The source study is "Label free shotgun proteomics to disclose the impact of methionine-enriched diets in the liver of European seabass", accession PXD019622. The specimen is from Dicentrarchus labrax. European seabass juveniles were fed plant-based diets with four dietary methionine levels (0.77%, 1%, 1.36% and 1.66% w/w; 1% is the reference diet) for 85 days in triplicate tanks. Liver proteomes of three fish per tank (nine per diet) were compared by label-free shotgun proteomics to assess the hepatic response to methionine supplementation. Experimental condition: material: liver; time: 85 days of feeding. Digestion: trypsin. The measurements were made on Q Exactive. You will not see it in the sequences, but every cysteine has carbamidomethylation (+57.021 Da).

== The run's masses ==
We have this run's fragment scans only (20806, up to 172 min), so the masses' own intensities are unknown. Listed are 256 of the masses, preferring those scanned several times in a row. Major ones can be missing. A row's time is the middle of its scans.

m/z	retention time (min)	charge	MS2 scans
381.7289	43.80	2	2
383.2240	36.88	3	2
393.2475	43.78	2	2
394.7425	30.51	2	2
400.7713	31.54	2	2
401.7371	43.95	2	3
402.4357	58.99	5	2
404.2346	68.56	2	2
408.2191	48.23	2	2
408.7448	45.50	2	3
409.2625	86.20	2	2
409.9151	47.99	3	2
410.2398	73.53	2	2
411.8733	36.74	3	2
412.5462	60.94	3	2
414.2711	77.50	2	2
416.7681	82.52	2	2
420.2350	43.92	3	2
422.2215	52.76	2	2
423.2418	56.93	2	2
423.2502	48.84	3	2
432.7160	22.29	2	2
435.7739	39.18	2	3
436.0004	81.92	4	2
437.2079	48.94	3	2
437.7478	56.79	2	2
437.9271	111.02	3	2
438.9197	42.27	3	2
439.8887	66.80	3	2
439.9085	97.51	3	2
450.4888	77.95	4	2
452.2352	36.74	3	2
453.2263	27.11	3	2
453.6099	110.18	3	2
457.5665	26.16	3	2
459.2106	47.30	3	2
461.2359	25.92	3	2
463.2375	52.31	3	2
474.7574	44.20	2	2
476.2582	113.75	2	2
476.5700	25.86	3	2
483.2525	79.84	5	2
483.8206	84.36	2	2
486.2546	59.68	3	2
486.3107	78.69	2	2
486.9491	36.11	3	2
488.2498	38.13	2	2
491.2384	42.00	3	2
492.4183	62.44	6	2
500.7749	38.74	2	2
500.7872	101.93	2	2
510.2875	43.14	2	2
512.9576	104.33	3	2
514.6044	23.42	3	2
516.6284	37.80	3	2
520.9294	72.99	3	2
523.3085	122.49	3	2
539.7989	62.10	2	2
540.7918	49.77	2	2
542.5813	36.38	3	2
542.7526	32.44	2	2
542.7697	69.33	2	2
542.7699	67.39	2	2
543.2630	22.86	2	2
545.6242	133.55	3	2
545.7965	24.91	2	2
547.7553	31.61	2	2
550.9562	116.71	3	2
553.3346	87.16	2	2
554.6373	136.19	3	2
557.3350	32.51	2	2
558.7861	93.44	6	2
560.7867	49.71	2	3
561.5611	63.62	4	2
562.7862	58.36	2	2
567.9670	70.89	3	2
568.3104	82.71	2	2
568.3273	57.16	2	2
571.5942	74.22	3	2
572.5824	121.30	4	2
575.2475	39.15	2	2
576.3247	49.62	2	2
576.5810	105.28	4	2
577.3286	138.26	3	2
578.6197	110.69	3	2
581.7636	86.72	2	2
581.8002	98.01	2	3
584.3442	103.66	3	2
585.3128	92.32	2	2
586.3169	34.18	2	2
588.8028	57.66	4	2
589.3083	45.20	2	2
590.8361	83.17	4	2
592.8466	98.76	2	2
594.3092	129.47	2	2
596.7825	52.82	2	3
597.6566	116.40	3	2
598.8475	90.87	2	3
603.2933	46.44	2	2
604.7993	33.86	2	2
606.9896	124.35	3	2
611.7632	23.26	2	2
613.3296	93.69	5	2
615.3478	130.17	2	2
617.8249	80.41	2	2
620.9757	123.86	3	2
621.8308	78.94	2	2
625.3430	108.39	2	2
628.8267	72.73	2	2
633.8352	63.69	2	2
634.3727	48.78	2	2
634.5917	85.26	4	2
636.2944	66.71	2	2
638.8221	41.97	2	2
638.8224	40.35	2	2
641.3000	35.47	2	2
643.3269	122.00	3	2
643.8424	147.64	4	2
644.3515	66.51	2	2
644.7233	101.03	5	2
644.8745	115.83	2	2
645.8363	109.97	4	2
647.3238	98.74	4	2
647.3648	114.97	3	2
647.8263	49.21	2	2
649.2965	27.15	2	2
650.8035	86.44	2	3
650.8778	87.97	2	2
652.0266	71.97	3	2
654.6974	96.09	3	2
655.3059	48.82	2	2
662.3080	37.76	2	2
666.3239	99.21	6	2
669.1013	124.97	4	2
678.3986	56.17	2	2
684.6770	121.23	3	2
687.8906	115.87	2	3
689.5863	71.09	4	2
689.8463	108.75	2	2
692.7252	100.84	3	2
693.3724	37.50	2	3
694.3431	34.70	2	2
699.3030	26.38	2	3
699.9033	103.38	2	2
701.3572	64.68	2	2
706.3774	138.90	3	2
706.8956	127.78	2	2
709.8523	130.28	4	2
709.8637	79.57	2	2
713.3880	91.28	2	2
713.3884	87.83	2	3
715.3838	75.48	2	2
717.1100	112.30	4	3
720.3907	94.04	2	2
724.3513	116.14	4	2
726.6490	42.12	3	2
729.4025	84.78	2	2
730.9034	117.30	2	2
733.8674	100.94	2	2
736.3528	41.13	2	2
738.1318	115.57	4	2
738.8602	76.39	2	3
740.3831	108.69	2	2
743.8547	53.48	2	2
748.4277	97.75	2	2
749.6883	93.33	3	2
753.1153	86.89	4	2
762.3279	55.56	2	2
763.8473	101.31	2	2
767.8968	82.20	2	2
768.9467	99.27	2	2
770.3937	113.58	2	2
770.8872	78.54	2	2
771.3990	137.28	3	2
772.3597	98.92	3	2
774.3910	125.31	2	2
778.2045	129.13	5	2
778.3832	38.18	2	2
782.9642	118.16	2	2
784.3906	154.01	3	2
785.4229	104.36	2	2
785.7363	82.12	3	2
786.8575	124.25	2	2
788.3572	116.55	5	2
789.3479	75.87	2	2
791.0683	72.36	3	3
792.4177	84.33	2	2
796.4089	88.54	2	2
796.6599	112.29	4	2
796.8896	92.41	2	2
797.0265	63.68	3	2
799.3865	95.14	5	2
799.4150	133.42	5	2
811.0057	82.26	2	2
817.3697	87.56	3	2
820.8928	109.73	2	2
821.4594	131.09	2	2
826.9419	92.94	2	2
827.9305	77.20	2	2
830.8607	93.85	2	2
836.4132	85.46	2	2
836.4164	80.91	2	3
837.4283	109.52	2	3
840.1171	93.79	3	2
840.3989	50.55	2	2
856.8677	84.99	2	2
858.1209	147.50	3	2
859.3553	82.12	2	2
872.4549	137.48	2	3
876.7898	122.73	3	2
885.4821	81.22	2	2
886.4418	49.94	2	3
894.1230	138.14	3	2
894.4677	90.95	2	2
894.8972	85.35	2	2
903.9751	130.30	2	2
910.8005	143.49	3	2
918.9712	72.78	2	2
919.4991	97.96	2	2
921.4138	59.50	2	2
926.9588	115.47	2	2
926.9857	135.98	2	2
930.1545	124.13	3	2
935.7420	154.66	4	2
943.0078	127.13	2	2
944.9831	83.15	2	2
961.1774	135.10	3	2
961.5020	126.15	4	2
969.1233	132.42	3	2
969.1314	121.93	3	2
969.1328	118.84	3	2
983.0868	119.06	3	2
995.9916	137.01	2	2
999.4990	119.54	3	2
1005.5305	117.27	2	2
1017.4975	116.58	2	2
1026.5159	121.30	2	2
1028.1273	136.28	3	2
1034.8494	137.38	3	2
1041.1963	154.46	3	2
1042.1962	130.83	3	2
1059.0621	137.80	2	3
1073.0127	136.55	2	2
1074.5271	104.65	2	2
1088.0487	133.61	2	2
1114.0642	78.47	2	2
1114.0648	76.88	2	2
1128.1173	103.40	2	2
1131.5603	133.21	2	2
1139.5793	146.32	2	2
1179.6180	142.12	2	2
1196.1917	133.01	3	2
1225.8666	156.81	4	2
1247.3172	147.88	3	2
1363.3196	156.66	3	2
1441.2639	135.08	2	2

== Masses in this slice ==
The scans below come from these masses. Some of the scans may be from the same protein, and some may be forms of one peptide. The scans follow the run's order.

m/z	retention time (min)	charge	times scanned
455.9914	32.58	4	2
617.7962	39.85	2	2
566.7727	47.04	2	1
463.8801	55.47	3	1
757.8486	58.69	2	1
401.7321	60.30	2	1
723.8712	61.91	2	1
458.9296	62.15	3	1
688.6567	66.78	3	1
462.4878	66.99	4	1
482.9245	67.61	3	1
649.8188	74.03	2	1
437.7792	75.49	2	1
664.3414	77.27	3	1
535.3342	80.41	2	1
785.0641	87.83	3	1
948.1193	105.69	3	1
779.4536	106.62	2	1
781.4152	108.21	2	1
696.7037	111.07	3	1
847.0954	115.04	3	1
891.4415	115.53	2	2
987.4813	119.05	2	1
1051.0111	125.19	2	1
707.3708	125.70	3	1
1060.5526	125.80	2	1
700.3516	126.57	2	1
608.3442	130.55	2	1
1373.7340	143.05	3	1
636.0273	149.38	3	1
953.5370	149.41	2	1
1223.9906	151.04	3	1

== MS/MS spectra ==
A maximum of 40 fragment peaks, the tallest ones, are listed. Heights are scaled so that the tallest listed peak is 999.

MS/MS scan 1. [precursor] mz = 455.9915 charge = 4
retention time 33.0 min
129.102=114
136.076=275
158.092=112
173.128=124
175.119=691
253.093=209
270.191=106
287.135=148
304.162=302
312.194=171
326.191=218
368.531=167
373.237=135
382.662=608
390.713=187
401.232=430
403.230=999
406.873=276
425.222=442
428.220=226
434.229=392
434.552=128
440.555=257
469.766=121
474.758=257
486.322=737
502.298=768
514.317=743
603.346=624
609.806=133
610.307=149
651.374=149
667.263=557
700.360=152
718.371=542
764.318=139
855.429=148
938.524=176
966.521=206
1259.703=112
Top hit: RLMLHESVHDTVVER
Confidence: confident, 99%
What each peak is: 175.119 is y1 +R; 304.162 is y2 +E; 403.230 is y3 +V; 502.298 is y4 +V; 603.346 is y5 +T; 718.371 is y6 +D; 855.429 is y7 +H; 428.220 is y7^2+; 270.191 is b2 +RL; 401.232 is b3 +M; 514.317 is b4 +L; 651.374 is b5 +H; 326.191 is b5^2+; 390.713 is b6^2+ +E; 434.229 is b7^2+ +S; 966.521 is b8 +V; 368.531 is b9^3+ +H; 609.806 is b10^2+ +D; 406.873 is b10^3+; 440.555 is b11^3+ +T; 158.092 is y1-NH3; 287.135 is y2-NH3; 700.360 is y6-H2O; 425.222 is b7-H2O^2+; 474.758 is b8-H2O^2+; 373.237 is a3; 486.322 is a4; 938.524 is a8; 253.093 is int(HD); 610.307 is b10^2+ iso1

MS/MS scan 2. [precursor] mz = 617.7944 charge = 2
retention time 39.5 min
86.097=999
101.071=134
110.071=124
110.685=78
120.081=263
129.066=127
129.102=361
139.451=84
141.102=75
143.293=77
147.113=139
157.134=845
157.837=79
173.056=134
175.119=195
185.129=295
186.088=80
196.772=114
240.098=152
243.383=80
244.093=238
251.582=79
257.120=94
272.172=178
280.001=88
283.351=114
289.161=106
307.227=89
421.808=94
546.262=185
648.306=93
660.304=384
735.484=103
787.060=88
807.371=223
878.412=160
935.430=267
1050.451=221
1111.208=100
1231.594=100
Top hit: ALDGAFNQENR
Confidence: confident, 99%
What each peak is: 175.119 is y1 +R; 289.161 is y2 +N; 546.262 is y4 +QE; 660.304 is y5 +N; 807.371 is y6 +F; 878.412 is y7 +A; 935.430 is y8 +G; 1050.451 is y9 +D; 185.129 is b2 +AL; 157.134 is a2; 129.066 is int(GA); 173.056 is int(DG); 244.093 is int(EN); 86.097 is L/I immonium; 101.071 is Q immonium; 120.081 is F immonium

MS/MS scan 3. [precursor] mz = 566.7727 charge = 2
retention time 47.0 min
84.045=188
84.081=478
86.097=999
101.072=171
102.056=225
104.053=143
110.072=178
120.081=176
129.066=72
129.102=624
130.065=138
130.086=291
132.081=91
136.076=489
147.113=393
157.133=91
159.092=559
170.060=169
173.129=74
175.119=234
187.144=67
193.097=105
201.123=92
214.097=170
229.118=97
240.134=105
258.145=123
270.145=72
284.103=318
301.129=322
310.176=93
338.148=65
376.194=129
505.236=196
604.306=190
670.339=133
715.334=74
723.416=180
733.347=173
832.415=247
Top hit: WNVEVESNR
Confidence: confident, 99%
What each peak is: 175.119 is y1 +R; 376.194 is y3 +SN; 505.236 is y4 +E; 604.306 is y5 +V; 733.347 is y6 +E; 832.415 is y7 +V; 301.129 is b2 +WN; 715.334 is y6-H2O; 284.103 is b2-NH3; 84.045 is E-H2O immonium; 102.056 is E immonium; 159.092 is W immonium

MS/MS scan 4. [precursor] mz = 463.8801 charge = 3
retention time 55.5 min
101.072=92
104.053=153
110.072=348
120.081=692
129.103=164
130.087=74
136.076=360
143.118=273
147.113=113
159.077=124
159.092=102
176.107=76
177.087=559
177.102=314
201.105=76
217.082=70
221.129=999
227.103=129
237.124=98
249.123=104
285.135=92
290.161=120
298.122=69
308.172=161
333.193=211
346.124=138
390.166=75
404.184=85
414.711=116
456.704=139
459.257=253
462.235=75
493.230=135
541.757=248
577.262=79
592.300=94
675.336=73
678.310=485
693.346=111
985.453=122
Top hit: GIHFHTYEPMSA
Confidence: confident, 99%
What each peak is: 177.087 is y2 +SA; 308.172 is b3 +GIH; 592.300 is b5 +FH; 693.346 is b6 +T; 985.453 is b8 +YE; 493.230 is b8^2+; 541.757 is b9^2+ +P; 159.077 is y2-H2O; 290.161 is b3-H2O; 675.336 is b6-H2O; 143.118 is a2; 227.103 is int(EP); 285.135 is int(HF); 390.166 is int(YEP); 104.053 is M immonium; 110.072 is H immonium; 120.081 is F immonium; 136.076 is Y immonium

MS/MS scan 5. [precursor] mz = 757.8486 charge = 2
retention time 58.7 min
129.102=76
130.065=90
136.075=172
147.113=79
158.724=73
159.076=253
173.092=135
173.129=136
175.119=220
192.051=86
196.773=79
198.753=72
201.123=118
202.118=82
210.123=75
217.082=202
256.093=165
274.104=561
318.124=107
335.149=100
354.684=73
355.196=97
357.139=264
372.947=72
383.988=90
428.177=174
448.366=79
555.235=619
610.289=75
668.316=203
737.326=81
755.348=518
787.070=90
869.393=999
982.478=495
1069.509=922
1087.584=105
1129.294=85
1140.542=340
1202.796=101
Top hit: TGDTASLNSLGYCR
Confidence: confident, 99%
What each peak is: 175.119 is y1 +R; 335.149 is y2 +C; 555.235 is y4 +GY; 668.316 is y5 +L; 755.348 is y6 +S; 869.393 is y7 +N; 982.478 is y8 +L; 1069.509 is y9 +S; 1140.542 is y10 +A; 159.076 is b2 +TG; 274.104 is b3 +D; 318.124 is y2-NH3; 256.093 is b3-H2O; 357.139 is b4-H2O; 428.177 is b5-H2O; 173.092 is int(TA); 173.129 is int(SL-CO); 201.123 is int(SL); 217.082 is int(DT); 136.075 is Y immonium

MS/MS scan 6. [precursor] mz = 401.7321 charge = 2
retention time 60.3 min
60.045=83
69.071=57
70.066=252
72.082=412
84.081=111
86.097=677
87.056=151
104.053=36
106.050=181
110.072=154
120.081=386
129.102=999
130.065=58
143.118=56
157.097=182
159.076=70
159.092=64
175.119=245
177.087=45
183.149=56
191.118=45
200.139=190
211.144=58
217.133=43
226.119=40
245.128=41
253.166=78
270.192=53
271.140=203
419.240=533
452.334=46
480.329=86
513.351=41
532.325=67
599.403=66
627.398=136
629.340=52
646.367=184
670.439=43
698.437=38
Top hit: GVNIPFR
Confidence: probable, 95%
What each peak is: 175.119 is y1 +R; 419.240 is y3 +PF; 532.325 is y4 +I; 646.367 is y5 +N; 157.097 is b2 +GV; 271.140 is b3 +N; 629.340 is y5-NH3; 129.102 is a2; 183.149 is int(IP-CO); 211.144 is int(IP); 217.133 is int(PF-CO); 245.128 is int(PF); 70.066 is P immonium; 72.082 is V immonium; 86.097 is L/I immonium; 87.056 is N immonium; 120.081 is F immonium

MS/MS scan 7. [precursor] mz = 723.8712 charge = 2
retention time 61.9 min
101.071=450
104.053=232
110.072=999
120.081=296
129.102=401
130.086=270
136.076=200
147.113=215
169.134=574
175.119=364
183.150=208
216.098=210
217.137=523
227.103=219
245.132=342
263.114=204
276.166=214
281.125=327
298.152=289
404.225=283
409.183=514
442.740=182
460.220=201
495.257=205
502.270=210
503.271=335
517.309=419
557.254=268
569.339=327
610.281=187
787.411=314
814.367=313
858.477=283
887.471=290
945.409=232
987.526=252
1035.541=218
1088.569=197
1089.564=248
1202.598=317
Top hit: LMNTENNLLQTR
Confidence: confident, 99%
What each peak is: 175.119 is y1 +R; 276.166 is y2 +T; 404.225 is y3 +Q; 517.309 is y4 +L; 858.477 is y7 +NNL; 987.526 is y8 +E; 1088.569 is y9 +T; 245.132 is b2 +LM; 460.220 is b4 +NT; 217.137 is a2; 101.071 is Q immonium; 104.053 is M immonium; 1089.564 is y9 iso1

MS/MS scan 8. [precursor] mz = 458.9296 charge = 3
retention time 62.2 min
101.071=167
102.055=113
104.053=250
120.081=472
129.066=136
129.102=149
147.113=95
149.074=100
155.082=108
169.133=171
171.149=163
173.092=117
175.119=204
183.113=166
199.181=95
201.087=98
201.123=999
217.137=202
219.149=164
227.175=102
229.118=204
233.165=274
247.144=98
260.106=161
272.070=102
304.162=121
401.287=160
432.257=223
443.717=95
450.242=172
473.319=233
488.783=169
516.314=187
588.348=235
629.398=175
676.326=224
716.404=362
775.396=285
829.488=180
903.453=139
Top hit: EAVVFLQDGIRK
Confidence: confident, 99%
What each peak is: 147.113 is y1 +K; 473.319 is y4 +GIR; 588.348 is y5 +D; 716.404 is y6 +Q; 829.488 is y7 +L; 488.783 is y8^2+ +F; 201.087 is b2 +EA; 129.102 is y1-H2O; 102.055 is a1; 173.092 is a2; 101.071 is Q immonium; 120.081 is F immonium
Probably co-isolated: DLIMQVEDERK (3+, m/z 459.23): 229.118 is b2; 432.257 is y3; 676.326 is y5; 775.396 is y6; 903.453 is y7

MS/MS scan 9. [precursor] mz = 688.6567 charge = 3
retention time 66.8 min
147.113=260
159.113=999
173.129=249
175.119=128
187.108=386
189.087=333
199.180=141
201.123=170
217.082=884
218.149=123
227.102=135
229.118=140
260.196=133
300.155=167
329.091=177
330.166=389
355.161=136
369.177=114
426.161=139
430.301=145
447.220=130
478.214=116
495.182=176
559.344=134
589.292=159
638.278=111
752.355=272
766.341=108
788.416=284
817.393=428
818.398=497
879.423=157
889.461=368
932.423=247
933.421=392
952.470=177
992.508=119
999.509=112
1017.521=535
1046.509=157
Top hit: SVEGCVEASQGATNDEGLLK
Confidence: probable, 90%
What each peak is: 147.113 is y1 +K; 260.196 is y2 +L; 430.301 is y4 +GL; 559.344 is y5 +E; 788.416 is y7 +ND; 889.461 is y8 +T; 1017.521 is y10 +GA; 187.108 is b2 +SV; 999.509 is y10-H2O; 355.161 is b4-H2O; 159.113 is a2; 300.155 is int(VEA)
Probably co-isolated: SELIDPEIDESK (2+, m/z 687.83): 217.082 is b2; 330.166 is b3; 478.214 is y4; 817.393 is y7; 932.423 is y8

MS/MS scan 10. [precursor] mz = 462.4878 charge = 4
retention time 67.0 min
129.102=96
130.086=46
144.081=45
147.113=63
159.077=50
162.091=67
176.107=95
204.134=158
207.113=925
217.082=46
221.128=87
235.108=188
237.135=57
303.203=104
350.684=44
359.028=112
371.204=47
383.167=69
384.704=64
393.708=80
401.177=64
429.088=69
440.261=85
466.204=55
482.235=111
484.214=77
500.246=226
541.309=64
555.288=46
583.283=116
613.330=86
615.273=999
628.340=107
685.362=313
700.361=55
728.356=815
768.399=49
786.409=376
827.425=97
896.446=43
Top hit: DERVDLVSFTGSTHVGK
Confidence: confident, 99%
What each peak is: 147.113 is y1 +K; 204.134 is y2 +G; 303.203 is y3 +V; 440.261 is y4 +H; 541.309 is y5 +T; 628.340 is y6 +S; 685.362 is y7 +G; 786.409 is y8 +T; 393.708 is y8^2+; 401.177 is b3 +DER; 500.246 is b4 +V; 615.273 is b5 +D; 728.356 is b6 +L; 827.425 is b7 +V; 129.102 is y1-H2O; 130.086 is y1-NH3; 768.399 is y8-H2O; 384.704 is y8-H2O^2+; 383.167 is b3-H2O; 482.235 is b4-H2O; 896.446 is b8-H2O; 217.082 is a2; 700.361 is a6; 159.077 is int(TG); 207.113 is int(SF-CO); 235.108 is int(SF); 237.135 is int(HV); 371.204 is int(RVD)

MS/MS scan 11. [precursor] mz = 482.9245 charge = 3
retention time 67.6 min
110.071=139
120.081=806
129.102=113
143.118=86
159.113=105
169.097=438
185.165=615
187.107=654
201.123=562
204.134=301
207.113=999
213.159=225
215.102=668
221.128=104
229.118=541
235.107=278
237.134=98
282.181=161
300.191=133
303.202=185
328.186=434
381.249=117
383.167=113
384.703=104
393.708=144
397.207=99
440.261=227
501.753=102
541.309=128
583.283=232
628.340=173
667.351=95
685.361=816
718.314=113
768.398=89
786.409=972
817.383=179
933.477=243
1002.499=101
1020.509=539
Against scan 10, the neutral mass is about 400.17 Da lighter. Shared peaks include that scan's y2, y3, y4, y5, y6, y7, y8 and y8^2+. Shifted by that mass: that scan's b5 to 215.102 (b2 here), b6 to 328.186 (b3 here).
Top hit: VDLVSFTGSTHVGK
Confidence: confident, 99%
What each peak is: 204.134 is y2 +GK; 303.202 is y3 +V; 440.261 is y4 +H; 541.309 is y5 +T; 628.340 is y6 +S; 685.361 is y7 +G; 786.409 is y8 +T; 393.708 is y8^2+; 933.477 is y9 +F; 1020.509 is y10 +S; 215.102 is b2 +VD; 328.186 is b3 +L; 129.102 is y1-H2O; 667.351 is y7-H2O; 768.398 is y8-H2O; 384.703 is y8-H2O^2+; 1002.499 is y10-H2O; 501.753 is y10-H2O^2+; 187.107 is a2; 300.191 is a3; 185.165 is int(LV-CO); 201.123 is int(DL-CO); 207.113 is int(SF-CO); 213.159 is int(LV); 229.118 is int(DL); 235.107 is int(SF); 237.134 is int(HV); 383.167 is int(GSTH); 110.071 is H immonium; 120.081 is F immonium

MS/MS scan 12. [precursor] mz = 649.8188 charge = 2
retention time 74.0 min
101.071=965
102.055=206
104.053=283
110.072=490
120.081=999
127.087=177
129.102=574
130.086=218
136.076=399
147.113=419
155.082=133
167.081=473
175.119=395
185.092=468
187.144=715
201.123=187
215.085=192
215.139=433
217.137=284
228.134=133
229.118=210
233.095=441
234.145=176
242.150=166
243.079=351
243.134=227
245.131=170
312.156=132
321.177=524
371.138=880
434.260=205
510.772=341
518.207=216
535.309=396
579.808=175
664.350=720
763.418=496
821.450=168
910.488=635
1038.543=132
Top hit: EMQFVETISSK
Confidence: confident, 99%
What each peak is: 147.113 is y1 +K; 234.145 is y2 +S; 321.177 is y3 +S; 434.260 is y4 +I; 535.309 is y5 +T; 664.350 is y6 +E; 763.418 is y7 +V; 910.488 is y8 +F; 1038.543 is y9 +Q; 129.102 is y1-H2O; 130.086 is y1-NH3; 510.772 is y9-H2O^2+; 243.079 is b2-H2O; 371.138 is b3-H2O; 518.207 is b4-H2O; 102.055 is a1; 233.095 is a2; 187.144 is int(TI-CO); 201.123 is int(IS); 215.139 is int(TI); 229.118 is int(VE); 101.071 is Q immonium; 104.053 is M immonium; 120.081 is F immonium

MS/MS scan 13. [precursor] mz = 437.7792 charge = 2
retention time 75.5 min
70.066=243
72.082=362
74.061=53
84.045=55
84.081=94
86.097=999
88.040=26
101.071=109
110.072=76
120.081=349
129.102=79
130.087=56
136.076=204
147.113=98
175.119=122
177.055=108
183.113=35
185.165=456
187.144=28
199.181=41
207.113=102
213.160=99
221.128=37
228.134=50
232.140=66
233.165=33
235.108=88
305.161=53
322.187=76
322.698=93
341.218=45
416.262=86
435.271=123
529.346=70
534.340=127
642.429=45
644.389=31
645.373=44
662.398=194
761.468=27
Top hit: LVQVLFR
Confidence: confident, 99%
What each peak is: 175.119 is y1 +R; 322.187 is y2 +F; 435.271 is y3 +L; 534.340 is y4 +V; 662.398 is y5 +Q; 761.468 is y6 +V; 213.160 is b2 +LV; 341.218 is b3 +Q; 305.161 is y2-NH3; 645.373 is y5-NH3; 185.165 is a2; 228.134 is int(VQ); 72.082 is V immonium; 84.045 is Q-NH3 immonium; 86.097 is L/I immonium; 101.071 is Q immonium; 120.081 is F immonium

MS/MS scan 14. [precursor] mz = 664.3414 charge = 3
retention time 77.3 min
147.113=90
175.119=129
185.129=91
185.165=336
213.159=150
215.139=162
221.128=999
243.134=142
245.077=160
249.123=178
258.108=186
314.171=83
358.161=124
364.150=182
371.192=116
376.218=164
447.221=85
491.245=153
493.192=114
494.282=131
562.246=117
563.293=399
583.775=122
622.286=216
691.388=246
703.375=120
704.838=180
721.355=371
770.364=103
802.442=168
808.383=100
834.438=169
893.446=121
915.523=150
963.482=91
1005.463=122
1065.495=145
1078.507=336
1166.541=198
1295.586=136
Top hit: VLQEILETGDSDKPSGFR
Confidence: confident, 99%
What each peak is: 175.119 is y1 +R; 563.293 is y5; 691.388 is y6 +K; 893.446 is y8 +SD; 1065.495 is y10 +GD; 1166.541 is y11 +T; 583.775 is y11^2+; 1295.586 is y12 +E; 704.838 is y13^2+ +L; 213.159 is b2 +VL; 185.165 is a2; 371.192 is int(LQE)
Probably co-isolated: TFDEIVMDTQK (2+, m/z 663.82): 147.113 is y1; 249.123 is b2; 364.150 is b3; 376.218 is y3; 491.245 is y4; 493.192 is b4; 622.286 is y5; 721.355 is y6; 834.438 is y7; 963.482 is y8; 1078.507 is y9

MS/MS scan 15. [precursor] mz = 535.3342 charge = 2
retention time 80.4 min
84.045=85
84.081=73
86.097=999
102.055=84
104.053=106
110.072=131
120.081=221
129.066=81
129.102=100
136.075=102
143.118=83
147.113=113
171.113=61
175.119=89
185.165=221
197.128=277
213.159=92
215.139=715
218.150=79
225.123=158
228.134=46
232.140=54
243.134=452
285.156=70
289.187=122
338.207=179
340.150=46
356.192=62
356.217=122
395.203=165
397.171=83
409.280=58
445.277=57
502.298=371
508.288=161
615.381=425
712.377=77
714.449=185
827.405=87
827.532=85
Top hit: ELLVIGGVAAK
Confidence: confident, 99%
What each peak is: 147.113 is y1 +K; 218.150 is y2 +A; 289.187 is y3 +A; 445.277 is y5 +GV; 502.298 is y6 +G; 615.381 is y7 +I; 714.449 is y8 +V; 827.532 is y9 +L; 243.134 is b2 +EL; 356.217 is b3 +L; 129.102 is y1-H2O; 225.123 is b2-H2O; 338.207 is b3-H2O; 102.055 is a1; 215.139 is a2; 143.118 is int(IG-CO); 171.113 is int(IG); 185.165 is int(LV-CO); 213.159 is int(LV); 228.134 is int(IGG); 285.156 is int(GGVA); 84.045 is E-H2O immonium; 84.081 is K-NH3 immonium; 86.097 is L/I immonium

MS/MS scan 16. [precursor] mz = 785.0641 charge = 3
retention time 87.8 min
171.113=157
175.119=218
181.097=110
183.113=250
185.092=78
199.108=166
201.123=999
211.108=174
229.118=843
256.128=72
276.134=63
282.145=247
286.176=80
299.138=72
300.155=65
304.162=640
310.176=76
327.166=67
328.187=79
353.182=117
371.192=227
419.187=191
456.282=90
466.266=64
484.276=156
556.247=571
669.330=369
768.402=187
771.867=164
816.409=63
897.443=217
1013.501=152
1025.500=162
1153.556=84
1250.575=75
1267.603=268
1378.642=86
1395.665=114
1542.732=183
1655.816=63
Top hit: EVVPTTALFQNQQEVIHDER
Confidence: confident, 99%
What each peak is: 175.119 is y1 +R; 304.162 is y2 +E; 419.187 is y3 +D; 556.247 is y4 +H; 669.330 is y5 +I; 768.402 is y6 +V; 897.443 is y7 +E; 1025.500 is y8 +Q; 1153.556 is y9 +Q; 1267.603 is y10 +N; 1395.665 is y11 +Q; 1542.732 is y12 +F; 771.867 is y12^2+; 1655.816 is y13 +L; 1013.501 is y17^2+; 229.118 is b2 +EV; 328.187 is b3 +V; 1250.575 is y10-NH3; 1378.642 is y11-NH3; 211.108 is b2-H2O; 310.176 is b3-H2O; 201.123 is a2; 171.113 is int(PT-CO); 181.097 is int(PT-H2O); 199.108 is int(PT); 276.134 is int(FQ); 282.145 is int(PTT-H2O); 286.176 is int(TAL); 300.155 is int(PTT); 371.192 is int(PTTA); 484.276 is int(PTTAL)

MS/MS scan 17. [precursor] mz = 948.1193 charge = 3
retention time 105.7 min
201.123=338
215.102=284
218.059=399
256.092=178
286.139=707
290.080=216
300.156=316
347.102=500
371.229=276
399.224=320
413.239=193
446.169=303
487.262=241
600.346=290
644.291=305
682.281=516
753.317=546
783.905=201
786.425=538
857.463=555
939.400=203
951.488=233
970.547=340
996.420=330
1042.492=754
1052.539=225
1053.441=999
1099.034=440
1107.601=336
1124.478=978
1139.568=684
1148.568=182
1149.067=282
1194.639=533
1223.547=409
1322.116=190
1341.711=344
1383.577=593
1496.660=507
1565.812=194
Top hit: SIGCEVIGCSVDSHFSHLAWINTPR
Confidence: confident, 99%
What each peak is: 487.262 is y4; 600.346 is y5 +I; 786.425 is y6 +W; 857.463 is y7 +A; 970.547 is y8 +L; 1107.601 is y9 +H; 1194.639 is y10 +S; 1341.711 is y11 +F; 1042.492 is y18^2+; 1099.034 is y19^2+ +I; 1148.568 is y20^2+ +V; 201.123 is b2 +SI; 1139.568 is y20-H2O^2+; 347.102 is int(GCE); 399.224 is int(EVIG); 446.169 is int(GCEV); 1149.067 is y20^2+ iso1

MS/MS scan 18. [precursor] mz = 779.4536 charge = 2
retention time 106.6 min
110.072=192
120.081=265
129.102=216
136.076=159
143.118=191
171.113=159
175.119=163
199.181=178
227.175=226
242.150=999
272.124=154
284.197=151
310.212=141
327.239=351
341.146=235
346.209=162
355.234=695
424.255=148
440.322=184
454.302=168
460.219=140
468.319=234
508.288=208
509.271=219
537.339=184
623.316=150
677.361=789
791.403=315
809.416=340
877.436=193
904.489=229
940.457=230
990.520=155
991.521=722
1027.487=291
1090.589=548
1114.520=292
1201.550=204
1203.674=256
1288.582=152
Top hit: AGIILVSLNPAYQAK
Confidence: confident, 99%
What each peak is: 346.209 is y3 +QAK; 509.271 is y4 +Y; 677.361 is y6 +PA; 791.403 is y7 +N; 904.489 is y8 +L; 991.521 is y9 +S; 1090.589 is y10 +V; 1203.674 is y11 +L; 242.150 is b3 +AGI; 355.234 is b4 +I; 468.319 is b5 +L; 129.102 is y1-H2O; 327.239 is a4; 440.322 is a5; 143.118 is int(GI-CO); 171.113 is int(GI); 199.181 is int(II-CO); 227.175 is int(II); 284.197 is int(GII); 460.219 is int(PAYQ); 136.076 is Y immonium

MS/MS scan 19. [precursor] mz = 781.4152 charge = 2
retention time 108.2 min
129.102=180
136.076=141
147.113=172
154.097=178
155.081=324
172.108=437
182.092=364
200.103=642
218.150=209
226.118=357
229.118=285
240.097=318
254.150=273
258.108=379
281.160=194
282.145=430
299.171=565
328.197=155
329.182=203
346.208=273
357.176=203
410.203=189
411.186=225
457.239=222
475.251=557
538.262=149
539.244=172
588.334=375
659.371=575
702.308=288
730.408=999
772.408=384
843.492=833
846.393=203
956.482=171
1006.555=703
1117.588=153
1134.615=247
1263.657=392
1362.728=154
Top hit: QAVEQYLAAIEQAK
Confidence: confident, 99%
What each peak is: 147.113 is y1 +K; 218.150 is y2 +A; 346.208 is y3 +Q; 475.251 is y4 +E; 588.334 is y5 +I; 659.371 is y6 +A; 730.408 is y7 +A; 843.492 is y8 +L; 1006.555 is y9 +Y; 1134.615 is y10 +Q; 1263.657 is y11 +E; 1362.728 is y12 +V; 200.103 is b2 +QA; 299.171 is b3 +V; 129.102 is y1-H2O; 328.197 is y3-H2O; 329.182 is y3-NH3; 457.239 is y4-H2O; 1117.588 is y10-NH3; 182.092 is b2-H2O; 281.160 is b3-H2O; 282.145 is b3-NH3; 410.203 is b4-H2O; 411.186 is b4-NH3; 538.262 is b5-H2O; 539.244 is b5-NH3; 702.308 is b6-NH3; 956.482 is b9-H2O; 172.108 is a2; 772.408 is parent-H2O^2+; 229.118 is int(VE); 240.097 is int(EQ-H2O); 258.108 is int(EQ); 357.176 is int(VEQ); 136.076 is Y immonium

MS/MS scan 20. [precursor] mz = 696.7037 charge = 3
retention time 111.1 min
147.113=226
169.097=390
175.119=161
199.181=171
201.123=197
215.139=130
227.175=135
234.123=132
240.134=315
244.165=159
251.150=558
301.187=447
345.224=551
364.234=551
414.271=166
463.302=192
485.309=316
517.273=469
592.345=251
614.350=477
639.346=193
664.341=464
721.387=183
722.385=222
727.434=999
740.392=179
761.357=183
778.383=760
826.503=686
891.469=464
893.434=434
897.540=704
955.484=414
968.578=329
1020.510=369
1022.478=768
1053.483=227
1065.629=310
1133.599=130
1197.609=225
Top hit: no reliable match

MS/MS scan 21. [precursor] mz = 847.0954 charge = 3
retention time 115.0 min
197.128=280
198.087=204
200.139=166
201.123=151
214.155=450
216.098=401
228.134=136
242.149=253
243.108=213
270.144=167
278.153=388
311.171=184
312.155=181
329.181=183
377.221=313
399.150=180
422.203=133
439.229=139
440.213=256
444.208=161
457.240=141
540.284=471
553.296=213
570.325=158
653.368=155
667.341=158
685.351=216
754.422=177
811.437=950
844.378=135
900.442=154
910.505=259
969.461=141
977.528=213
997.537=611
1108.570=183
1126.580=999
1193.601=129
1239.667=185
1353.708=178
Top hit: QISQLDSQSAQNIESVGTLYVMK
Confidence: confident, 99%
What each peak is: 278.153 is y2 +MK; 377.221 is y3 +V; 540.284 is y4 +Y; 653.368 is y5 +L; 754.422 is y6 +T; 811.437 is y7 +G; 910.505 is y8 +V; 997.537 is y9 +S; 1126.580 is y10 +E; 1239.667 is y11 +I; 1353.708 is y12 +N; 242.149 is b2 +QI; 329.181 is b3 +S; 457.240 is b4 +Q; 570.325 is b5 +L; 685.351 is b6 +D; 900.442 is b8 +SQ; 1108.570 is y10-H2O; 311.171 is b3-H2O; 312.155 is b3-NH3; 439.229 is b4-H2O; 440.213 is b4-NH3; 553.296 is b5-NH3; 667.341 is b6-H2O; 969.461 is b9-H2O; 214.155 is a2; 198.087 is int(SQ-H2O); 200.139 is int(NI-CO); 201.123 is int(IS); 216.098 is int(SQ); 228.134 is int(NI); 243.108 is int(QN); 444.208 is int(SQLD)

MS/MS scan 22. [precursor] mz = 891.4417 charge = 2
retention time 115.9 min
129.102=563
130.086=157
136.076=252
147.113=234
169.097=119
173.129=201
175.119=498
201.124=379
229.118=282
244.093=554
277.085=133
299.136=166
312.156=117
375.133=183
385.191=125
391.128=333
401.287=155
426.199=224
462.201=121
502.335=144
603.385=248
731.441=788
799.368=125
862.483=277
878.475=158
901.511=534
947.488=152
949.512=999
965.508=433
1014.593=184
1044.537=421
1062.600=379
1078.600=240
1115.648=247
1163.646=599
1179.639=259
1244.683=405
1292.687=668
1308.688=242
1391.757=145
Top hit: unassigned

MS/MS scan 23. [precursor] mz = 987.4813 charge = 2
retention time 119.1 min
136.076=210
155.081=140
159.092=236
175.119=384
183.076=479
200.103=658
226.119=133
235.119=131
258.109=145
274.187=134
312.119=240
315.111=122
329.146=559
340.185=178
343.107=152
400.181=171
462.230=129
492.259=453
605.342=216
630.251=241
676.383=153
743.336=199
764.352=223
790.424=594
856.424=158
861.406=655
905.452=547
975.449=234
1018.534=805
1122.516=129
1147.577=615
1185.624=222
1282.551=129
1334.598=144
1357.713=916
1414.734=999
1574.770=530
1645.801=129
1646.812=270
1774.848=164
Top hit: AQEACGPLEIDNALSMVR
Confidence: probable, 90%
What each peak is: 175.119 is y1 +R; 274.187 is y2 +V; 492.259 is y4 +SM; 605.342 is y5 +L; 676.383 is y6 +A; 790.424 is y7 +N; 905.452 is y8 +D; 1018.534 is y9 +I; 1147.577 is y10 +E; 1357.713 is y12 +PL; 1414.734 is y13 +G; 1574.770 is y14 +C; 1645.801 is y15 +A; 1774.848 is y16 +E; 200.103 is b2 +AQ; 329.146 is b3 +E; 400.181 is b4 +A; 183.076 is b2-NH3; 312.119 is b3-NH3; 155.081 is int(GP); 258.109 is int(QE); 315.111 is int(CGP); 340.185 is int(PLE)

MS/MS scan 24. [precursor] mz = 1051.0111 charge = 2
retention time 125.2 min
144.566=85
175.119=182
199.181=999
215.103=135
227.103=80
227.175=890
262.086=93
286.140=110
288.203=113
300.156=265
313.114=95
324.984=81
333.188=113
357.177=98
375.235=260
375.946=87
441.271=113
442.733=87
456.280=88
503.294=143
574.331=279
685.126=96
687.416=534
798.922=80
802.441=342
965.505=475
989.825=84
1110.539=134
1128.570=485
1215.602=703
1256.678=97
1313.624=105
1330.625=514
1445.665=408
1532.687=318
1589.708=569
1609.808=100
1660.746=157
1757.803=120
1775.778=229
Top hit: LIVDAGSDN[Deamidated]SYYDLAQSLR
Confidence: confident, 99%
What each peak is: 175.119 is y1 +R; 288.203 is y2 +L; 375.235 is y3 +S; 503.294 is y4 +Q; 574.331 is y5 +A; 687.416 is y6 +L; 802.441 is y7 +D; 965.505 is y8 +Y; 1128.570 is y9 +Y; 1215.602 is y10 +S; 1330.625 is y11 +N[Deamidated]; 1445.665 is y12 +D; 1532.687 is y13 +S; 1589.708 is y14 +G; 1660.746 is y15 +A; 1775.778 is y16 +D; 227.175 is b2 +LI; 441.271 is b4 +VD; 199.181 is a2; 215.103 is int(VD); 286.140 is int(VDA); 300.156 is int(DLA)

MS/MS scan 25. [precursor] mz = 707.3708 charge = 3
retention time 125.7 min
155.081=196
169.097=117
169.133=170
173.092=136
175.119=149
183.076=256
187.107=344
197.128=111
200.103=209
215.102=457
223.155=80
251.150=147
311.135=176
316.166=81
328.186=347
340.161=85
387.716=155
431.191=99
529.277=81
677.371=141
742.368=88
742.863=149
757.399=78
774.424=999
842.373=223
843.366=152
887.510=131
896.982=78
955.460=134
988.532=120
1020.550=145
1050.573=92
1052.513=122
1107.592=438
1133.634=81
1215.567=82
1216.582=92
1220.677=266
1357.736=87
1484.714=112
Top hit: EAQSSFLHLGYLPNQLFR
Confidence: probable, 90%
What each peak is: 175.119 is y1 +R; 677.371 is y5; 774.424 is y6 +P; 387.716 is y6^2+; 887.510 is y7 +L; 1050.573 is y8 +Y; 1107.592 is y9 +G; 1220.677 is y10 +L; 1357.736 is y11 +H; 757.399 is y6-NH3; 183.076 is b2-H2O; 311.135 is b3-H2O; 1052.513 is b10-H2O; 173.092 is a2; 200.103 is int(AQ); 223.155 is int(LH-CO); 251.150 is int(LH); 340.161 is int(PNQ)

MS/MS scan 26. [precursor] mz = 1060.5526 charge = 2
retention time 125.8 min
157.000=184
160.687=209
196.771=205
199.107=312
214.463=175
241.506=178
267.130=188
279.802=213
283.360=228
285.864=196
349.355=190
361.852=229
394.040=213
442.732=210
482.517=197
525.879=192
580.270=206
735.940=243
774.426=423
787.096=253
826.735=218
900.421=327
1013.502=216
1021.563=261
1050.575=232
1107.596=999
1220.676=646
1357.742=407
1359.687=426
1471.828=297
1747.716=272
Same neutral mass as scan 25, in a different charge state and at about the same time. Shared peaks include scan 25's y6, y8, y9, y10 and y11.
Top hit: EAQSSFLHLGYLPNQLFR
Confidence: probable, 90%
What each peak is: 774.426 is y6; 1050.575 is y8 +YL; 1107.596 is y9 +G; 1220.676 is y10 +L; 1357.742 is y11 +H; 900.421 is b8; 1013.502 is b9 +L

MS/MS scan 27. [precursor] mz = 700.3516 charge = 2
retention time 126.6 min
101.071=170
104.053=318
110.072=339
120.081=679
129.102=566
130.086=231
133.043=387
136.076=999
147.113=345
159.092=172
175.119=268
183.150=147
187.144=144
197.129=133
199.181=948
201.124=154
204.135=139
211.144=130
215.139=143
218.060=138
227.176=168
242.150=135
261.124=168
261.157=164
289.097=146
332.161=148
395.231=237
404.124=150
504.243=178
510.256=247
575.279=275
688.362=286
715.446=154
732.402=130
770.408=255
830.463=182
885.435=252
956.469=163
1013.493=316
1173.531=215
Top hit: LLCGADFLDTFK
Confidence: confident, 99%
What each peak is: 147.113 is y1 +K; 395.231 is y3 +TF; 510.256 is y4 +D; 770.408 is y6 +FL; 885.435 is y7 +D; 956.469 is y8 +A; 1013.493 is y9 +G; 1173.531 is y10 +C; 227.176 is b2 +LL; 129.102 is y1-H2O; 130.086 is y1-NH3; 199.181 is a2; 289.097 is int(CGA); 404.124 is int(CGAD); 120.081 is F immonium; 133.043 is C(cam) immonium

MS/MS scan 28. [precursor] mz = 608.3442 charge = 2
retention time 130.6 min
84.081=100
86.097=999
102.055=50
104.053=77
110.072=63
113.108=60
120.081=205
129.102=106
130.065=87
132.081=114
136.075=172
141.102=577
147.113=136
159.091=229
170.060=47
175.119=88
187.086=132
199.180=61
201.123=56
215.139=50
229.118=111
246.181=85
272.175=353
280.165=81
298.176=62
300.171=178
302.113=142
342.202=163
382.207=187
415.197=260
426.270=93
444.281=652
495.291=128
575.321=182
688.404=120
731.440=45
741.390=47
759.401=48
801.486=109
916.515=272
Top hit: LWDLLMPTVK
Confidence: confident, 99%
What each peak is: 147.113 is y1 +K; 246.181 is y2 +V; 444.281 is y4 +PT; 575.321 is y5 +M; 688.404 is y6 +L; 801.486 is y7 +L; 916.515 is y8 +D; 300.171 is b2 +LW; 415.197 is b3 +D; 129.102 is y1-H2O; 426.270 is y4-H2O; 272.175 is a2; 201.123 is int(TV); 229.118 is int(DL); 280.165 is int(PTV-H2O); 298.176 is int(PTV); 302.113 is int(WD); 342.202 is int(DLL); 84.081 is K-NH3 immonium; 86.097 is L/I immonium; 104.053 is M immonium; 159.091 is W immonium

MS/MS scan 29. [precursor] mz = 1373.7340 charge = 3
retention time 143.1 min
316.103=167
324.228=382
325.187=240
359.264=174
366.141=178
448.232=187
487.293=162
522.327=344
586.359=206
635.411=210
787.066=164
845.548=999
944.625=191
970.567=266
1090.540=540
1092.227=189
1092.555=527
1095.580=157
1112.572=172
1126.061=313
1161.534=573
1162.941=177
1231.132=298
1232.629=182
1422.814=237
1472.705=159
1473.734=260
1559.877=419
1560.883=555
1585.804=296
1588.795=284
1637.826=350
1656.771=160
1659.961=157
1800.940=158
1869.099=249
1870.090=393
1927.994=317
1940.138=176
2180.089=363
Top hit: VMDRPGNYVEPTIITGLAHDAPIVHTETFVPILYVLK
Confidence: probable, 90%
What each peak is: 359.264 is y3 +VLK; 522.327 is y4 +Y; 635.411 is y5 +L; 845.548 is y7 +PI; 944.625 is y8 +V; 1422.814 is y12; 1559.877 is y13 +H; 1869.099 is y16 +PIV; 1940.138 is y17 +A; 970.567 is y17^2+; 1161.534 is b10; 1472.705 is b13 +PTI; 1585.804 is b14 +I; 1927.994 is b18; 2180.089 is b20 +HD; 1090.540 is b20^2+; 1126.061 is b21^2+ +A; 1231.132 is b23^2+ +PI; 1637.826 is b30^2+; 324.228 is int(PIL); 487.293 is int(PILY); 586.359 is int(PILYV); 1560.883 is y13 iso1; 1870.090 is y16 iso1

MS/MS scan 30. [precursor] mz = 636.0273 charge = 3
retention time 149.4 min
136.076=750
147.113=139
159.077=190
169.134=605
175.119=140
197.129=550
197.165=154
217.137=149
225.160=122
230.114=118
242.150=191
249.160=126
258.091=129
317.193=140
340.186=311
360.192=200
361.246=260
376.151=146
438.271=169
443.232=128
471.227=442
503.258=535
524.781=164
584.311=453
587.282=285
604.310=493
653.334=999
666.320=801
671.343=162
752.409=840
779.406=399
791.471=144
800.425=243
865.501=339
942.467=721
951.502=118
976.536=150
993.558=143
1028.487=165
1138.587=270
Top hit: TGAFNIPVIQIVYETLK
Confidence: confident, 99%
What each peak is: 147.113 is y1 +K; 361.246 is y3 +TL; 752.409 is y6 +VYE; 865.501 is y7 +I; 993.558 is y8 +Q; 159.077 is b2 +TG; 230.114 is b3 +A; 604.310 is b6 +FNI; 800.425 is b8 +PV; 976.536 is y8-NH3; 587.282 is b6-NH3; 438.271 is int(PVIQ); 136.076 is Y immonium

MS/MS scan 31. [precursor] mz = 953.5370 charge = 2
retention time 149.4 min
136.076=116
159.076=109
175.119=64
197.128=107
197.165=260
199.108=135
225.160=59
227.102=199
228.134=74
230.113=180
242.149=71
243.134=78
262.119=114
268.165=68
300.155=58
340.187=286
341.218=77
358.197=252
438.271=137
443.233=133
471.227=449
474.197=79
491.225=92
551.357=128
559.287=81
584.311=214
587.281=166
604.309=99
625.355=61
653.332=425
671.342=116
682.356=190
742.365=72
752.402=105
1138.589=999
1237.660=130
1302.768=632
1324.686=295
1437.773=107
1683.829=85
Same neutral mass as scan 30, in a different charge state and at about the same time. Shared peaks include that scan's b2, b3 and b6.
Top hit: TGAFNIPVIQIVYETLK
Confidence: probable, 90%
What each peak is: 1302.768 is y11; 159.076 is b2 +TG; 230.113 is b3 +A; 491.225 is b5 +FN; 604.309 is b6 +I; 474.197 is b5-NH3; 587.281 is b6-NH3; 341.218 is int(VIQ); 438.271 is int(PVIQ); 551.357 is int(PVIQI); 136.076 is Y immonium

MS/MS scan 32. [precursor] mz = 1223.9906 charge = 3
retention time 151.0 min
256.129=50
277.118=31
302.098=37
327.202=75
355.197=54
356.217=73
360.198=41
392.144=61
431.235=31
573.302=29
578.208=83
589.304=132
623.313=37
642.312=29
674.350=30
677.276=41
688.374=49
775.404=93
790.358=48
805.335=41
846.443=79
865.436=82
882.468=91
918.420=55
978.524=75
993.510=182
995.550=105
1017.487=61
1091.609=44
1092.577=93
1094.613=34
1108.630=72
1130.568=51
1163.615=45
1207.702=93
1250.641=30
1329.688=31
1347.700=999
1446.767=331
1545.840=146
Top hit: LLELGGNNAIIVFEDADLNLVVPSAVFASVGTAGQR
Confidence: confident, 99%
What each peak is: 360.198 is y3 +GQR; 431.235 is y4 +A; 589.304 is y6 +GT; 688.374 is y7 +V; 775.404 is y8 +S; 846.443 is y9 +A; 993.510 is y10 +F; 1092.577 is y11 +V; 1163.615 is y12 +A; 1250.641 is y13 +S; 1347.700 is y14 +P; 674.350 is y14^2+; 1446.767 is y15 +V; 1545.840 is y16 +V; 356.217 is b3 +LLE; 882.468 is b9; 995.550 is b10 +I; 1108.630 is b11 +I; 1207.702 is b12 +V; 573.302 is y12-H2O^2+; 1329.688 is y14-H2O; 865.436 is b9-NH3; 978.524 is b10-NH3; 1091.609 is b11-NH3; 256.129 is int(PSA); 277.118 is int(FE); 302.098 is int(DAD); 327.202 is int(NLV); 355.197 is int(VPSA); 392.144 is int(FED)

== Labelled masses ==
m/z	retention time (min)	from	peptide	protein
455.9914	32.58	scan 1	RLMLHESVHDTVVER	aldh7a1
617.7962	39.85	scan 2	ALDGAFNQENR	Talin 1 (A0A8C4IDA6)
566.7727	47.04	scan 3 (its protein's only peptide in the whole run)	WNVEVESNR	TFIIS N-terminal domain-containing protein (A0A8P4G9H5) (rests on one peptide)
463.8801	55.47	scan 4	GIHFHTYEPMSA	hpgd
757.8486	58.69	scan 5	TGDTASLNSLGYCR	Medium-chain acyl-CoA ligase ACSF2, mitochondrial (A0A8C4HW17)
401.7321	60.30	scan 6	GVNIPFR	SULT1C1
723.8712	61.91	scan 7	LMNTENNLLQTR	deptor
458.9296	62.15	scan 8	EAVVFLQDGIRK	Medium-chain acyl-CoA ligase ACSF2, mitochondrial (A0A8C4HW17)
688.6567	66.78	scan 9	SVEGCVEASQGATNDEGLLK	Talin 1 (A0A8C4IDA6)
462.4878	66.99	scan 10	DERVDLVSFTGSTHVGK	aldh7a1
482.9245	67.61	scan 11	VDLVSFTGSTHVGK	aldh7a1
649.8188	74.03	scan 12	EMQFVETISSK	baiap2a
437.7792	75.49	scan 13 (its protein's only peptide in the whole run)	LVQVLFR	acp6 (rests on one peptide)
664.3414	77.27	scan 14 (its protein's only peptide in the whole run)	VLQEILETGDSDKPSGFR	pdlim1 (rests on one peptide)
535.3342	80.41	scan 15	ELLVIGGVAAK	ddx1
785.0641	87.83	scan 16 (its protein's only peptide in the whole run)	EVVPTTALFQNQQEVIHDER	xirp2a (rests on one peptide)
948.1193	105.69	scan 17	SIGCEVIGCSVDSHFSHLAWINTPR	Peroxiredoxin-1 (A0A8C4GTT2)
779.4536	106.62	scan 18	AGIILVSLNPAYQAK	Medium-chain acyl-CoA ligase ACSF2, mitochondrial (A0A8C4HW17)
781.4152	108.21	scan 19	QAVEQYLAAIEQAK	aldh7a1
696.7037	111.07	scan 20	unknown	-
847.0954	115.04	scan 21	QISQLDSQSAQNIESVGTLYVMK	fga
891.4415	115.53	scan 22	unknown	-
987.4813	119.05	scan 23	AQEACGPLEIDNALSMVR	Talin 1 (A0A8C4IDA6)
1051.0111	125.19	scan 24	LIVDAGSDN[Deamidated]SYYDLAQSLR	fga
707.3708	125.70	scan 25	EAQSSFLHLGYLPNQLFR	ddx1
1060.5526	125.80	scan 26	EAQSSFLHLGYLPNQLFR	ddx1
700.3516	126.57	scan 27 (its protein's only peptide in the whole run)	LLCGADFLDTFK	Nicotinamide-nucleotide adenylyltransferase (A0A8C4E8A3) (rests on one peptide)
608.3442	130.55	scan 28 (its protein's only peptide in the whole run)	LWDLLMPTVK	ELMO/CED-12 domain containing 2 (A0A8P4KJW7) (rests on one peptide)
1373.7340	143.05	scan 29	VMDRPGNYVEPTIITGLAHDAPIVHTETFVPILYVLK	aldh7a1
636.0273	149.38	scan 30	TGAFNIPVIQIVYETLK	ddx1
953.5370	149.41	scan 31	TGAFNIPVIQIVYETLK	ddx1
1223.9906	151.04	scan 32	LLELGGNNAIIVFEDADLNLVVPSAVFASVGTAGQR	aldh7a1

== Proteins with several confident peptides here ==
- Scans 1, 10, 11, 19, 29 and 32: 6 peptides of Alpha-aminoadipic semialdehyde dehydrogenase (aldh7a1, A0A8P4GDB5). These scans cover residues 267-283, 297-332, 338-352, 379-392 and 404-440 of its 542 residues.
- Scans 2, 9 and 23: 3 peptides of Talin 1 (A0A8C4IDA6). These scans cover residues 772-791, 1066-1083 and 1570-1580 of its 2567 residues.
- Scans 5, 8 and 18: 3 peptides of Medium-chain acyl-CoA ligase ACSF2, mitochondrial (LOC127356503, A0A8C4HW17). These scans cover residues 81-92, 139-153 and 480-493 of its 604 residues.
- Scans 15, 25, 26, 30 and 31: 3 peptides of ATP-dependent RNA helicase (ddx1, A0A8C4F2C2). These scans cover residues 53-69, 320-330 and 721-738 of its 740 residues.
- Scans 21 and 24: 2 peptides of Fibrinogen C-terminal domain-containing protein (fga, A0A8C4DM08). These scans cover residues 111-129 and 197-219 of its 696 residues.